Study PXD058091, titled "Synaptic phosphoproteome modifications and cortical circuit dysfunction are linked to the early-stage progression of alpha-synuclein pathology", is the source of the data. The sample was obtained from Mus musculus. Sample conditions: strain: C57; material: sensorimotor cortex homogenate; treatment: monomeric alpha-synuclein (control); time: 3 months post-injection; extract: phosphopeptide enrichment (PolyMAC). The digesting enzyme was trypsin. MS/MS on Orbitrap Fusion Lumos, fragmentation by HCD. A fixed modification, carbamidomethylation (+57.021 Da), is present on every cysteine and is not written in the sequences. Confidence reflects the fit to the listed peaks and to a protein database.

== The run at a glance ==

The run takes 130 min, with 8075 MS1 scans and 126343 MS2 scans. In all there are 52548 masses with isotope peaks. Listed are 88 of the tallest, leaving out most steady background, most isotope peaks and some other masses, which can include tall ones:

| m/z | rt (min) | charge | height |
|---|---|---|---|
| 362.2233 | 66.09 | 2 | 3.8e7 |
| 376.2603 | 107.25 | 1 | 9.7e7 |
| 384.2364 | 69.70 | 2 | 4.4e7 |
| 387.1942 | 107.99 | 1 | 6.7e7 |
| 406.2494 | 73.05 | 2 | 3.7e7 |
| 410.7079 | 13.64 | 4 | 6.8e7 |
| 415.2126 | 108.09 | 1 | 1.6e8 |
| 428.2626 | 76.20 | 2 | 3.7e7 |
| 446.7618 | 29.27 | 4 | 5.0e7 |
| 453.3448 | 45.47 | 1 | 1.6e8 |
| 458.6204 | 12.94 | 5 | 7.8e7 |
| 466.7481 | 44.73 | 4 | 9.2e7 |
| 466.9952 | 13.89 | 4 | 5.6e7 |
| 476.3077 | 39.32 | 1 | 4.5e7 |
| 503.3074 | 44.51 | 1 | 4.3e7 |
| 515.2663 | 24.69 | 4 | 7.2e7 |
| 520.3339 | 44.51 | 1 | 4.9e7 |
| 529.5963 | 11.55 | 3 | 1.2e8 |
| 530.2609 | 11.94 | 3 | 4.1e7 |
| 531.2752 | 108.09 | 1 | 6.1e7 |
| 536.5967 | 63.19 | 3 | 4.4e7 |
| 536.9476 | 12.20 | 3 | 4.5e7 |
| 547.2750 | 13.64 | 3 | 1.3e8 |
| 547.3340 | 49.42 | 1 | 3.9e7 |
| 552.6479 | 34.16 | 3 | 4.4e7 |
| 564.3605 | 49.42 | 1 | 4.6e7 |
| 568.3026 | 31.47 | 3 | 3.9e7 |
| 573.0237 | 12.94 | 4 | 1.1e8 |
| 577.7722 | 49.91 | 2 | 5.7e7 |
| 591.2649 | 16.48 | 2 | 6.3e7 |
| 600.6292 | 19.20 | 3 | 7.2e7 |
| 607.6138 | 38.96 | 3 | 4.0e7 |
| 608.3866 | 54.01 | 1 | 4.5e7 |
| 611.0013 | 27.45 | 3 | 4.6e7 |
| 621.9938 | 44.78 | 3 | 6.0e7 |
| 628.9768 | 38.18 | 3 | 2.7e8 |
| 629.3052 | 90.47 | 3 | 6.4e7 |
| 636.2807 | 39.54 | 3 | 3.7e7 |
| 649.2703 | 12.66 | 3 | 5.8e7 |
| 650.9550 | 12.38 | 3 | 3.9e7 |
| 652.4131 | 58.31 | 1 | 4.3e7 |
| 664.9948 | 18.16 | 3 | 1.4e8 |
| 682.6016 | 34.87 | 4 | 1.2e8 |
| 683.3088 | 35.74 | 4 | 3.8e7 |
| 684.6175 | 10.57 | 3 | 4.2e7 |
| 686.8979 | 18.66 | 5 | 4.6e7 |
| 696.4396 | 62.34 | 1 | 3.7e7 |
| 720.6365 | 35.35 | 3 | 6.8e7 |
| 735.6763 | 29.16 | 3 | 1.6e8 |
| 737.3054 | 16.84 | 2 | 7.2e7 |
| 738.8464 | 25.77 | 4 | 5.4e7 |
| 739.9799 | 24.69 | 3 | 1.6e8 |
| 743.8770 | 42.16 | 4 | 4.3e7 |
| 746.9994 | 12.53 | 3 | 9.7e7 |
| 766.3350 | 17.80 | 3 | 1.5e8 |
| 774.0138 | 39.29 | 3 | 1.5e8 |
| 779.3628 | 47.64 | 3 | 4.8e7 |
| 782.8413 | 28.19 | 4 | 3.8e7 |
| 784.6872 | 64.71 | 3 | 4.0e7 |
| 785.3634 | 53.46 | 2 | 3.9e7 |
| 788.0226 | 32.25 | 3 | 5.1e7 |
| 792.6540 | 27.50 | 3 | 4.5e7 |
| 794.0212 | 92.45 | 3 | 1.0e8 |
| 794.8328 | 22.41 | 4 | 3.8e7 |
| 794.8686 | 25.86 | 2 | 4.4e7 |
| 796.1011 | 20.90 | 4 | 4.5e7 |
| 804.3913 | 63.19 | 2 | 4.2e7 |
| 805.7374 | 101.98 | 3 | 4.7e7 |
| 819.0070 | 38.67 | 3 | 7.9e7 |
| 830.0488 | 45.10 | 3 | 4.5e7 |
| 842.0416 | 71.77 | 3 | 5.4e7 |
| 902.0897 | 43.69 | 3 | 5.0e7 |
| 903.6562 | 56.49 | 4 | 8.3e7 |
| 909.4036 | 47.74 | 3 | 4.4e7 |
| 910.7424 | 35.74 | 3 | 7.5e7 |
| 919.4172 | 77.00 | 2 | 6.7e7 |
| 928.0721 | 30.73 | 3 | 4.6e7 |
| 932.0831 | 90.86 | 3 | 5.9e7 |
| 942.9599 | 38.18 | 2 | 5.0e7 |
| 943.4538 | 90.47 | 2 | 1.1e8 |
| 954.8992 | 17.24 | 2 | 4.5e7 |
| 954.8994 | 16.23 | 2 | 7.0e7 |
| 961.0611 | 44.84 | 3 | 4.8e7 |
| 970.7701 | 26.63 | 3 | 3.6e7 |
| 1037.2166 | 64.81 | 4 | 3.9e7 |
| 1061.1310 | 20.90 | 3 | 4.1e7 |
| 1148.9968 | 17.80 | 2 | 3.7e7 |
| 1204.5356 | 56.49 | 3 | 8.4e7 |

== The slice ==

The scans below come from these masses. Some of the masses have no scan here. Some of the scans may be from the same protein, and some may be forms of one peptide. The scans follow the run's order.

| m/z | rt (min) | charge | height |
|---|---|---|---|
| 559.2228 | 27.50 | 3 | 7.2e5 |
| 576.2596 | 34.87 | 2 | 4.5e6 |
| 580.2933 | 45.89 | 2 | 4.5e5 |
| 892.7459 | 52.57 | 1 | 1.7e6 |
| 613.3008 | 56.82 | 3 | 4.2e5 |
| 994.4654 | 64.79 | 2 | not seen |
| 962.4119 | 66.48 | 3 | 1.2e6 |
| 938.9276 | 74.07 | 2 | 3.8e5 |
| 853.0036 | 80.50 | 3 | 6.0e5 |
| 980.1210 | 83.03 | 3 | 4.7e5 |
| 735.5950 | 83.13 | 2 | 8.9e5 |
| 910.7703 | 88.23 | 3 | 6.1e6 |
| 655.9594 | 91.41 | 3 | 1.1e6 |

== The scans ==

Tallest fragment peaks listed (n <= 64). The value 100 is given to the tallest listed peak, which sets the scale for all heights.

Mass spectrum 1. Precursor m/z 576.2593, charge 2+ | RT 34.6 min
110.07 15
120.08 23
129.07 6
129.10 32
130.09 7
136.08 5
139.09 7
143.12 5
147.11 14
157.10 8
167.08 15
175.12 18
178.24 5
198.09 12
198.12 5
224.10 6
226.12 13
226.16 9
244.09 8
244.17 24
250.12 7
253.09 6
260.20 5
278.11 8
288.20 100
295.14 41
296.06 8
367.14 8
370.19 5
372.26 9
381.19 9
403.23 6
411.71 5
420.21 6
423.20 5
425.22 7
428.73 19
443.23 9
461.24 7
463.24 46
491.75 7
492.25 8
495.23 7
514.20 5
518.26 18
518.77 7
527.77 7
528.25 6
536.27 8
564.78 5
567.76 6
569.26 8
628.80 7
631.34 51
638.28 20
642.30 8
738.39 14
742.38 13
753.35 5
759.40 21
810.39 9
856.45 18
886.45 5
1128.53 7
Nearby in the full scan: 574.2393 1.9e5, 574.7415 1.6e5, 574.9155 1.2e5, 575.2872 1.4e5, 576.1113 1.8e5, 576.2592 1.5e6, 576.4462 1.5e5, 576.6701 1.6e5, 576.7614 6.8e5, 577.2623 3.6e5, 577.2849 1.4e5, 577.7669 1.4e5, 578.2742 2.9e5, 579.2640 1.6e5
Labelled peaks: y1 +R at 175.12 | y2 +I at 288.20 | y3 +D at 403.23 | y4 +D at 518.26 | y5 +L at 631.34 | y6 +Q at 759.40 | y7 +P at 856.45 | y7++ at 428.73 | b2 +AG at 129.07 | b3 +S[+79.9663] at 296.06 | y6-NH3 at 742.38 | y7-NH3++ at 420.21 | y8-H3PO4++ at 463.24 | y9-H3PO4++ at 491.75 | b3-H3PO4 at 198.09 | b4-H3PO4 at 295.14 | b5-H3PO4 at 423.20 | int(PQ-CO) at 198.12 | int(PQ) at 226.12 | int(PQLDD) at 569.26 | y9-H3PO4++ isotope at 492.25
ID: AGS[+79.9663]PQLDDIR
P(correct): 0.99

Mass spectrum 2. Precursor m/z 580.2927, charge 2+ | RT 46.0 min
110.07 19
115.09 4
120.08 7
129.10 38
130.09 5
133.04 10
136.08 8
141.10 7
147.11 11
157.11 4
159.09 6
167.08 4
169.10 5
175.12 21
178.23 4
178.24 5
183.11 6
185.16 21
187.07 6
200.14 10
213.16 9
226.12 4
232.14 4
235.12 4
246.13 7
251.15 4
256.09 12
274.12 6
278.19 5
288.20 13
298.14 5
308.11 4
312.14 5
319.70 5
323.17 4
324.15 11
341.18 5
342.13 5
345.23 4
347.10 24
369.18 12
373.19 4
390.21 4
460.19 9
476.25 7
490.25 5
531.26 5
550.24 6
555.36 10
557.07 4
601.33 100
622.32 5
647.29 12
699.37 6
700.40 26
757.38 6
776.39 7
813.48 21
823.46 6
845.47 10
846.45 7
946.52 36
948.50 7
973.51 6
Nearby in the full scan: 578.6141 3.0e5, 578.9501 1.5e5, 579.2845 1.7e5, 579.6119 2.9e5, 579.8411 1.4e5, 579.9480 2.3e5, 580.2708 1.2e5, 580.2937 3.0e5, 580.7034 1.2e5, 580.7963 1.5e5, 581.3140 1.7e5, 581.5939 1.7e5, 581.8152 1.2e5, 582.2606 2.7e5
Labelled peaks: y1 +R at 175.12 | y2 +I at 288.20 | y5 +PSE at 601.33 | y6 +V at 700.40 | y7 +L at 813.48 | y8 +C at 973.51 | b2 +AD at 187.07 | b3 +C at 347.10 | b4 +L at 460.19 | y1-H2O at 157.11 | int(CLV) at 373.19 | imm. C(cam) at 133.04
ID: ADCLVPSEIR
P(correct): 0.99

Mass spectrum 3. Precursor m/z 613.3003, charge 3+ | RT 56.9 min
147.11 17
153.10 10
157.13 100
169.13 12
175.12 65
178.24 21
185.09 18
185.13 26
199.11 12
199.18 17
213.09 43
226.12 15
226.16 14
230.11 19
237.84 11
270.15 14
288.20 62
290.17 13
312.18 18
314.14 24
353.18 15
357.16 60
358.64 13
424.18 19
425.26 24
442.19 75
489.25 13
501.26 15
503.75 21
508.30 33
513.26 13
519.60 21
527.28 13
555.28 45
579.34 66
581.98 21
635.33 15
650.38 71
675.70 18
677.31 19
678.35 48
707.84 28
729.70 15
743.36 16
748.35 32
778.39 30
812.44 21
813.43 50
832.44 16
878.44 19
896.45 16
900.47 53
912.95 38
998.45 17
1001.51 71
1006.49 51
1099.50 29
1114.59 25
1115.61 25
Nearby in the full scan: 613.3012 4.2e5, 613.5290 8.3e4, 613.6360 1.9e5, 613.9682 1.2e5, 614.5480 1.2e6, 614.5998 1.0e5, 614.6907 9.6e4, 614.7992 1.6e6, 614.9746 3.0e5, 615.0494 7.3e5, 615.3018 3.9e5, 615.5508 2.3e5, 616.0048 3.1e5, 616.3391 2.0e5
Labelled peaks: y1 +R at 175.12 | y2 +H at 312.18 | y3 +L at 425.26 | y5 +AT[+79.9663] at 677.31 | y6 +A at 748.35 | y8 +SY at 998.45 | y9 +T at 1099.50 | b2 +AL at 185.13 | y4-H3PO4 at 508.30 | y5-H3PO4 at 579.34 | y5-H3PO4++ at 290.17 | y6-H3PO4 at 650.38 | y7-H3PO4 at 813.43 | y8-H3PO4 at 900.47 | y9-H3PO4 at 1001.51 | y9-H3PO4++ at 501.26 | y10-H3PO4 at 1114.59 | y14-H3PO4++ at 778.39 | a2 at 157.13 | int(PD-CO) at 185.09 | int(PD) at 213.09 | int(TQ) at 230.11 | int(PDT) at 314.14 | int(PDTQ) at 442.19 | int(PDTQI) at 555.28
ID: ALPDTQITSYAAT[+79.9663]LHR
P(correct): 0.99

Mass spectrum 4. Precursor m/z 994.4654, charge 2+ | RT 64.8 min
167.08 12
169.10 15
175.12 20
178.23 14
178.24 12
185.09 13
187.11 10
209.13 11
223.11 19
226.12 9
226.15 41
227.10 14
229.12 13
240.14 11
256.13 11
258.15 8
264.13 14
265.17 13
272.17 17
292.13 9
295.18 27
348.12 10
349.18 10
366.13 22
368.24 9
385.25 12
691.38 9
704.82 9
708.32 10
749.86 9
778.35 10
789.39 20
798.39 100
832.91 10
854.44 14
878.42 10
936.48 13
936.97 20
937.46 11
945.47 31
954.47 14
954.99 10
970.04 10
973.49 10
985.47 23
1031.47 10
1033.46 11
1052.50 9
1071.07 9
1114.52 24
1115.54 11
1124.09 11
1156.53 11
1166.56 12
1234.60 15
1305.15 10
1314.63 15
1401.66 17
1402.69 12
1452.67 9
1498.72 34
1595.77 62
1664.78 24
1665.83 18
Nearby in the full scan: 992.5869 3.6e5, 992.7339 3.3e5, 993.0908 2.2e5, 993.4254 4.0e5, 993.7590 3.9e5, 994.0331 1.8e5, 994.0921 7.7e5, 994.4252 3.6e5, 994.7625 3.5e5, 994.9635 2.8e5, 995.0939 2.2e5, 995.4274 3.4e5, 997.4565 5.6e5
Labelled peaks: y1 +R at 175.12 | y3 +SS at 349.18 | y6 +QTL at 691.38 | y7 +Y at 854.44 | y8 +M at 985.47 | y9 +E at 1114.52 | y11 +SL at 1314.63 | y12 +S at 1401.66 | y13 +P at 1498.72 | y13++ at 749.86 | y14 +P at 1595.77 | y14++ at 798.39 | b2 +KP at 226.15 | y14-H2O++ at 789.39 | y15-H3PO4 at 1664.78 | y15-H3PO4++ at 832.91 | b2-NH3 at 209.13 | b3-H3PO4 at 295.18 | p-H3PO4++ at 945.47 | int(PS-H2O) at 167.08 | int(PS) at 185.09 | int(YQ-CO) at 264.13 | int(YQ) at 292.13
ID: KPS[+79.9663]PPSSLEMYQTLSSR
P(correct): 0.85
Could also be: PKS[+79.9663]PPSSLEMYQTLSSR, 0.15
The order of two neighbouring residues is in doubt.

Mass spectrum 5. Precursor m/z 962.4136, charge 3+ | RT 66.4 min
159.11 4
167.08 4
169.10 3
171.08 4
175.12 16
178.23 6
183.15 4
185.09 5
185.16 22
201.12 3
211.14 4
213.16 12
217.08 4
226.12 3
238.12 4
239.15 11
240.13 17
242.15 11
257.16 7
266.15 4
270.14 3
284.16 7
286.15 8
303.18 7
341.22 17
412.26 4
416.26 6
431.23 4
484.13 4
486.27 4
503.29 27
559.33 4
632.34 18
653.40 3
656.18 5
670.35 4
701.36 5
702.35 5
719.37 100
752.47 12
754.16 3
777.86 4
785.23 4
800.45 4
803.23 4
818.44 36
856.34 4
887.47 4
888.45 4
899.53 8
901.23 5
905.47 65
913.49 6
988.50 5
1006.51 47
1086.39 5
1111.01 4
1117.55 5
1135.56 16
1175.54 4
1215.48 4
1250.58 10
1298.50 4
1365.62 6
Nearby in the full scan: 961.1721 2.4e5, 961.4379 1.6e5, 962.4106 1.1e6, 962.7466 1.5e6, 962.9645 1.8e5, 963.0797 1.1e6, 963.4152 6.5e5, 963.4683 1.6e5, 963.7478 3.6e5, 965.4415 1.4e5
Labelled peaks: y1 +R at 175.12 | y2 +Q at 303.18 | y3 +L at 416.26 | y4 +S at 503.29 | y5 +E at 632.34 | y6 +S at 719.37 | y7 +V at 818.44 | y8 +S at 905.47 | y9 +T at 1006.51 | y10 +E at 1135.56 | y11 +D at 1250.58 | y12 +D at 1365.62 | b2 +VL at 213.16 | b3 +Q at 341.22 | b6 +KPS at 653.40 | b7 +V at 752.47 | b8 +F at 899.53 | y2-NH3 at 286.15 | y4-NH3 at 486.27 | y6-H2O at 701.36 | y6-NH3 at 702.35 | y8-H2O at 887.47 | y8-NH3 at 888.45 | y9-H2O at 988.50 | y10-H2O at 1117.55 | a2 at 185.16 | int(PS-H2O) at 167.08 | int(PS) at 185.09 | int(SL) at 201.12 | int(SE) at 217.08 | int(LQ) at 242.15 | int(QK) at 257.16 | int(PSV-H2O) at 266.15 | int(PSV) at 284.16 | int(KPSV) at 412.26
ID: VLQKPSVFGS[+79.9663]DS[+79.9663]DDDETSVSESLQR
P(correct): 0.99

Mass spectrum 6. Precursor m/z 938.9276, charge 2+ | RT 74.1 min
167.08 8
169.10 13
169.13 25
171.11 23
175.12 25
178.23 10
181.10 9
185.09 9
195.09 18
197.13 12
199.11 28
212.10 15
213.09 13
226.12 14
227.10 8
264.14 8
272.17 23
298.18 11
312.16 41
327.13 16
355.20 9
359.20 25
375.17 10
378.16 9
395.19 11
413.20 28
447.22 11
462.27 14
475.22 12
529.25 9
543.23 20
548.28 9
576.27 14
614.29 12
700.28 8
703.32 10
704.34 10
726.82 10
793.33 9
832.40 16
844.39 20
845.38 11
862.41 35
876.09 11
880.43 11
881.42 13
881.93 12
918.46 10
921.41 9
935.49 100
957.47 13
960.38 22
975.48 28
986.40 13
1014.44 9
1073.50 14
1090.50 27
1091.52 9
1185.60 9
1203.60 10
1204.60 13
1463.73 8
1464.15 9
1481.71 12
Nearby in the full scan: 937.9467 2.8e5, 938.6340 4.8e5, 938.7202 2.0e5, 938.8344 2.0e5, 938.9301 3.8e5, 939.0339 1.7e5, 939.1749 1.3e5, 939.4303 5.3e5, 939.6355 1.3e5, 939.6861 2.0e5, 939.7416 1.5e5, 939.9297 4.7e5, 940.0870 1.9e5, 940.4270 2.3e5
Labelled peaks: y1 +R at 175.12 | y3 +PS at 359.20 | y8 at 960.38 | b2 +TP at 199.11 | b3 +V at 298.18 | b4 +D at 413.20 | b5 +Y at 576.27 | y8-H3PO4 at 862.41 | y11-H3PO4 at 1203.60 | b2-H2O at 181.10 | b4-H2O at 395.19 | a2 at 171.11 | a5 at 548.28 | int(PVD) at 312.16 | int(PVDY) at 475.22 | y11-H3PO4 isotope at 1204.60
ID: TPVDYIDLPYSSS[+79.9663]PSR
P(correct): 0.75
Could also be: TPVDYIDLPYS[+79.9663]SSPSR, 0.15; TPVDYIDLPYSS[+79.9663]SPSR, 0.10
These differ only in where the modification sits.

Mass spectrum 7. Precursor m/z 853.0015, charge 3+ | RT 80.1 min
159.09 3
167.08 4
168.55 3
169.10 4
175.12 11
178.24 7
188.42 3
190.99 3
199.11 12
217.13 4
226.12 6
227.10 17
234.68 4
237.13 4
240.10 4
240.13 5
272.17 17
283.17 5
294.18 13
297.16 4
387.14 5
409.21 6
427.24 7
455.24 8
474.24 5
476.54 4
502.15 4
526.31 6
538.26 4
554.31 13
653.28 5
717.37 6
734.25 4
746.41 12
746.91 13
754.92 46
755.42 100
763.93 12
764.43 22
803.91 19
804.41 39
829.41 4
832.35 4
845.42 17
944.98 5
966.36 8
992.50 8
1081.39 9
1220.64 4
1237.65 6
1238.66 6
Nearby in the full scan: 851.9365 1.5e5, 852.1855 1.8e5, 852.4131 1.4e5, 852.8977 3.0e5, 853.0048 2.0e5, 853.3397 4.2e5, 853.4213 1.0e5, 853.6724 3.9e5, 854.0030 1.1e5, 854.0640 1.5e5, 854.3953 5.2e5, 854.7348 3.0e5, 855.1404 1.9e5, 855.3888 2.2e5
Labelled peaks: y2 +FK at 294.18 | y3 +D at 409.21 | y4 +E at 538.26 | y5 +D at 653.28 | b4 at 455.24 | b5 +V at 554.31 | b6 +Y at 717.37 | b7 +Q at 845.42 | b8 +F at 992.50 | y8-H3PO4 at 966.36 | y9-H3PO4 at 1081.39 | y12-H3PO4++ at 734.25 | a4 at 427.24 | a5 at 526.31
ID: FGIHVYQFPECDS[+79.9663]DEDEDFK
P(correct): 0.99

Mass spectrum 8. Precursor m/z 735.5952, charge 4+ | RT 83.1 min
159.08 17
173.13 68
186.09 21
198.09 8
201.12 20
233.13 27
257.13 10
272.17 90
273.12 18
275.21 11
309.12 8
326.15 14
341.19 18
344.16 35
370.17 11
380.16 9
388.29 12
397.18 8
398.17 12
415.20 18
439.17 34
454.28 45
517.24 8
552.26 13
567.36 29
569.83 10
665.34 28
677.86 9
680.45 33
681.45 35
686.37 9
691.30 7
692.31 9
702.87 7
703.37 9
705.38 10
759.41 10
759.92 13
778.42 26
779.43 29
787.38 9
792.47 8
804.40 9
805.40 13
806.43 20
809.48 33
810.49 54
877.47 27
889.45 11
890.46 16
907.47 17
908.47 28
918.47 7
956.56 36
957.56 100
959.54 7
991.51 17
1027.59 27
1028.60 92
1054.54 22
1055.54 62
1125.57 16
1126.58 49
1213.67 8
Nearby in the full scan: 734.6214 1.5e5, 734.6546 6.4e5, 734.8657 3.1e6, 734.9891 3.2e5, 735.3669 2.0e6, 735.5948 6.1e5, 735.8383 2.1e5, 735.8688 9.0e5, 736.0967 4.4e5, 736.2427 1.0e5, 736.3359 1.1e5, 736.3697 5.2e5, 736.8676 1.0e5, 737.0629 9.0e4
Labelled peaks: y2 +KK at 275.21 | y3 +I at 388.29 | y6 +SDD at 705.38 | y7 +T at 806.43 | y8 +A at 877.47 | y9 +N at 991.51 | y13++ at 702.87 | y14++ +L at 759.41 | y18++ at 1055.54 | b2 +SL at 201.12 | a2 at 173.13 | y14++ isotope at 759.92
ID: SLS[+79.9663]TSGESLY[+79.9663]HVLGLDKNATSDDIKK via the M+1 peak
P(correct): 0.20
Could also be: SLSTS[+79.9663]GESLY[+79.9663]HVLGLDKNATSDDIKK via the M+1 peak, 0.15; SLST[+79.9663]SGESLY[+79.9663]HVLGLDKNATSDDIKK via the M+1 peak, 0.10; SLS[+79.9663]TSGES[+79.9663]LYHVLGLDKNATSDDIKK via the M+1 peak, 0.05
These differ only in where the modification sits.

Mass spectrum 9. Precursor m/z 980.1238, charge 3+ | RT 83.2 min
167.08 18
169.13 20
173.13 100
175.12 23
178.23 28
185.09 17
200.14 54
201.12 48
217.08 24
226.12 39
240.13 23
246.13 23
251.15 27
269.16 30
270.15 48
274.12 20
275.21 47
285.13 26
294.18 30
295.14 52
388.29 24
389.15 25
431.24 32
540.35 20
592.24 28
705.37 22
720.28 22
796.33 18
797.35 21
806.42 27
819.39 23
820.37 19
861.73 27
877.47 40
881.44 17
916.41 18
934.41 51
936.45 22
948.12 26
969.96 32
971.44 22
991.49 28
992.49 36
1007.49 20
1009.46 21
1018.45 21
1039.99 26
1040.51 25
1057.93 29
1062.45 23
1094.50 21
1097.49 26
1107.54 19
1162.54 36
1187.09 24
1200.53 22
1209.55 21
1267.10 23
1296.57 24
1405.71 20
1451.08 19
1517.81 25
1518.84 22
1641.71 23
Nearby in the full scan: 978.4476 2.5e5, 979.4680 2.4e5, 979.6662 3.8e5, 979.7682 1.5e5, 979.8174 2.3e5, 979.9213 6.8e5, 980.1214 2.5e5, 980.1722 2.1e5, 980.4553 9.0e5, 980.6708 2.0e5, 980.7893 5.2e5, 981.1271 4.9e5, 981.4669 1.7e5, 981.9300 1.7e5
Labelled peaks: y2 +KK at 275.21 | y3 +I at 388.29 | y6 +SDD at 705.37 | y7 +T at 806.42 | y8 +A at 877.47 | y9 +N at 991.49 | y14 at 1517.81 | b2 +SL at 201.12 | b14++ at 796.33 | b3-H3PO4 at 270.15 | a2 at 173.13
ID: SLS[+79.9663]TS[+79.9663]GESLYHVLGLDKNATSDDIKK
P(correct): 0.20
Could also be: SLS[+79.9663]TSGES[+79.9663]LYHVLGLDKNATSDDIKK, 0.20; SLS[+79.9663]T[+79.9663]SGESLYHVLGLDKNATSDDIKK, 0.10; SLSTS[+79.9663]GES[+79.9663]LYHVLGLDKNATSDDIKK, 0.10
These differ only in where the modification sits.

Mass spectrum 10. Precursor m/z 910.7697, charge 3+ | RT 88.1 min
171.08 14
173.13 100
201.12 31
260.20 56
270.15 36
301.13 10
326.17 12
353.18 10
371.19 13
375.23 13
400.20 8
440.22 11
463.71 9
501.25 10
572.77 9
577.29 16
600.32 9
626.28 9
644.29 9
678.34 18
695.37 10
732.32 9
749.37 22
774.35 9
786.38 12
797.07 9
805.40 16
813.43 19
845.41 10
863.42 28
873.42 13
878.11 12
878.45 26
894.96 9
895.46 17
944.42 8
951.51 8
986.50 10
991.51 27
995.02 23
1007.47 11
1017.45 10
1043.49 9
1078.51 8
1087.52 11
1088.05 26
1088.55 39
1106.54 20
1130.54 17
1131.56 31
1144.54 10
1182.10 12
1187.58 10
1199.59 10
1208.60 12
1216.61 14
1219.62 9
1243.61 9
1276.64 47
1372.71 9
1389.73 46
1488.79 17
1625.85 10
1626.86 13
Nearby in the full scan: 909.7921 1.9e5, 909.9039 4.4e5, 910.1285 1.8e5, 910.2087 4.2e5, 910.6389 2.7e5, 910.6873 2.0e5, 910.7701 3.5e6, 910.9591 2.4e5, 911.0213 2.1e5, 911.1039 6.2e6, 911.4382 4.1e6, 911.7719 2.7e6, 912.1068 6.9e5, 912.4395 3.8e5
Labelled peaks: y2 +IK at 260.20 | y3 +D at 375.23 | y5 +SD at 577.29 | y6 +T at 678.34 | y7 +A at 749.37 | y8 +N at 863.42 | y9 +K at 991.51 | y10 +D at 1106.54 | y11 +L at 1219.62 | y12 +G at 1276.64 | y13 +L at 1389.73 | y13++ at 695.37 | y14 +V at 1488.79 | y15 +H at 1625.85 | y15++ at 813.43 | y16++ +Y at 894.96 | y17++ +L at 951.51 | y18++ +S at 995.02 | y20++ +GE at 1088.05 | y21++ +S at 1131.56 | y22++ +T at 1182.10 | b2 +SL at 201.12 | y8-H2O at 845.41 | y13-NH3 at 1372.71 | y18-NH3++ at 986.50 | y23-H3PO4++ at 1216.61 | b3-H3PO4 at 270.15 | b4-H3PO4 at 371.19 | b7-H3PO4 at 644.29 | b10-H3PO4 at 1007.47 | b11-H3PO4 at 1144.54 | b11-H3PO4++ at 572.77 | b12-H3PO4 at 1243.61 | a2 at 173.13 | p-H3PO4+++ at 878.11 | int(YH) at 301.13 | int(YHV) at 400.20 | int(SLYH) at 501.25 | p-H3PO4+++ isotope at 878.45 | y16++ isotope at 895.46 | y20++ isotope at 1088.55 | y15 isotope at 1626.86
ID: SLS[+79.9663]TSGESLYHVLGLDKNATSDDIK
P(correct): 0.95

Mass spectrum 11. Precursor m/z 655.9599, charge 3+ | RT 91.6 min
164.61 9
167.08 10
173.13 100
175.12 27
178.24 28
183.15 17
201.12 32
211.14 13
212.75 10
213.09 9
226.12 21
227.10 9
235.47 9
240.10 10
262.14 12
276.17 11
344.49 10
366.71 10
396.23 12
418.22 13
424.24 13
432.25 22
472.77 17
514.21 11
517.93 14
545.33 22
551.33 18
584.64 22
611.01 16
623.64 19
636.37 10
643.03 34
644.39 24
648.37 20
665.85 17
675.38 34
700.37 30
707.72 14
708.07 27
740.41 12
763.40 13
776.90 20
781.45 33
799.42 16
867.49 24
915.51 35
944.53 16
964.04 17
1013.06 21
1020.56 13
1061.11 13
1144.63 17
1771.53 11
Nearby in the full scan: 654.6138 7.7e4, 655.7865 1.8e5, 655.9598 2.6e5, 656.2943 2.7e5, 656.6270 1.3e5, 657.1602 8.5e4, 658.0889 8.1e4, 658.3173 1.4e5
Labelled peaks: y2 +DK at 262.14 | y4 +GL at 432.25 | y5 +L at 545.33 | y6 +V at 644.39 | y7 +H at 781.45 | y8 +Y at 944.53 | y8++ at 472.77 | y10 +SL at 1144.63 | y12++ +GE at 665.85 | b2 +SL at 201.12 | y13-H3PO4++ at 700.37 | a2 at 173.13
ID: SLS[+79.9663]TS[+79.9663]GESLYHVLGLDK
P(correct): 0.60
Could also be: SLST[+79.9663]S[+79.9663]GESLYHVLGLDK, 0.25; S[+79.9663]LSTS[+79.9663]GESLYHVLGLDK, 0.05; SLS[+79.9663]T[+79.9663]SGESLYHVLGLDK, 0.05
These differ only in where the modification sits.

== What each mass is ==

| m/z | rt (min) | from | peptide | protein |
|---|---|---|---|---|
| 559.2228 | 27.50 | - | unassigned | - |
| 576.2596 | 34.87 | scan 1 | AGS[+79.9663]PQLDDIR | Eif2b5 |
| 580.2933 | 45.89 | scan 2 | ADCLVPSEIR | Septin5 |
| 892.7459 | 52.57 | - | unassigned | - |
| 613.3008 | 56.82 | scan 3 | ALPDTQITSYAAT[+79.9663]LHR | Hycc2 |
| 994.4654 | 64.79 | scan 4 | KPS[+79.9663]PPSSLEMYQTLSSR | Stim2 |
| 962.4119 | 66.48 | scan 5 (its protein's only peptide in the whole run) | VLQKPSVFGS[+79.9663]DS[+79.9663]DDDETSVSESLQR | Nsrp1 (rests on one peptide) |
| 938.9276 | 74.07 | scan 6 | TPVDYIDLPYSSS[+79.9663]PSR (site uncertain) | Sorbs1 |
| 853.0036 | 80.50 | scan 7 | FGIHVYQFPECDS[+79.9663]DEDEDFK | Septin5 |
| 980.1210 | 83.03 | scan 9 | SLS[+79.9663]TS[+79.9663]GESLYHVLGLDKNATSDDIKK (only a guess) | Dnajc5, if the peptide is right |
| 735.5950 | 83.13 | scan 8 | SLS[+79.9663]TSGESLY[+79.9663]HVLGLDKNATSDDIKK via the M+1 peak (only a guess) | Dnajc5, if the peptide is right |
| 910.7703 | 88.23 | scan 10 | SLS[+79.9663]TSGESLYHVLGLDKNATSDDIK | Dnajc5 |
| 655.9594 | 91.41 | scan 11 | SLS[+79.9663]TS[+79.9663]GESLYHVLGLDK (site uncertain) | Dnajc5 |

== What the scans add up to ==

- Scans 2 and 7: 2 peptides of Septin-5 (Septin5, Q9Z2Q6). These scans cover residues 191-200 and 213-232 of its 369 residues.
- Scans 10 and 11: 2 peptides of DnaJ homolog subfamily C member 5 (Dnajc5, P60904). These scans cover residues 8-32 of its 198 residues. Scans 8 and 9 may belong here too.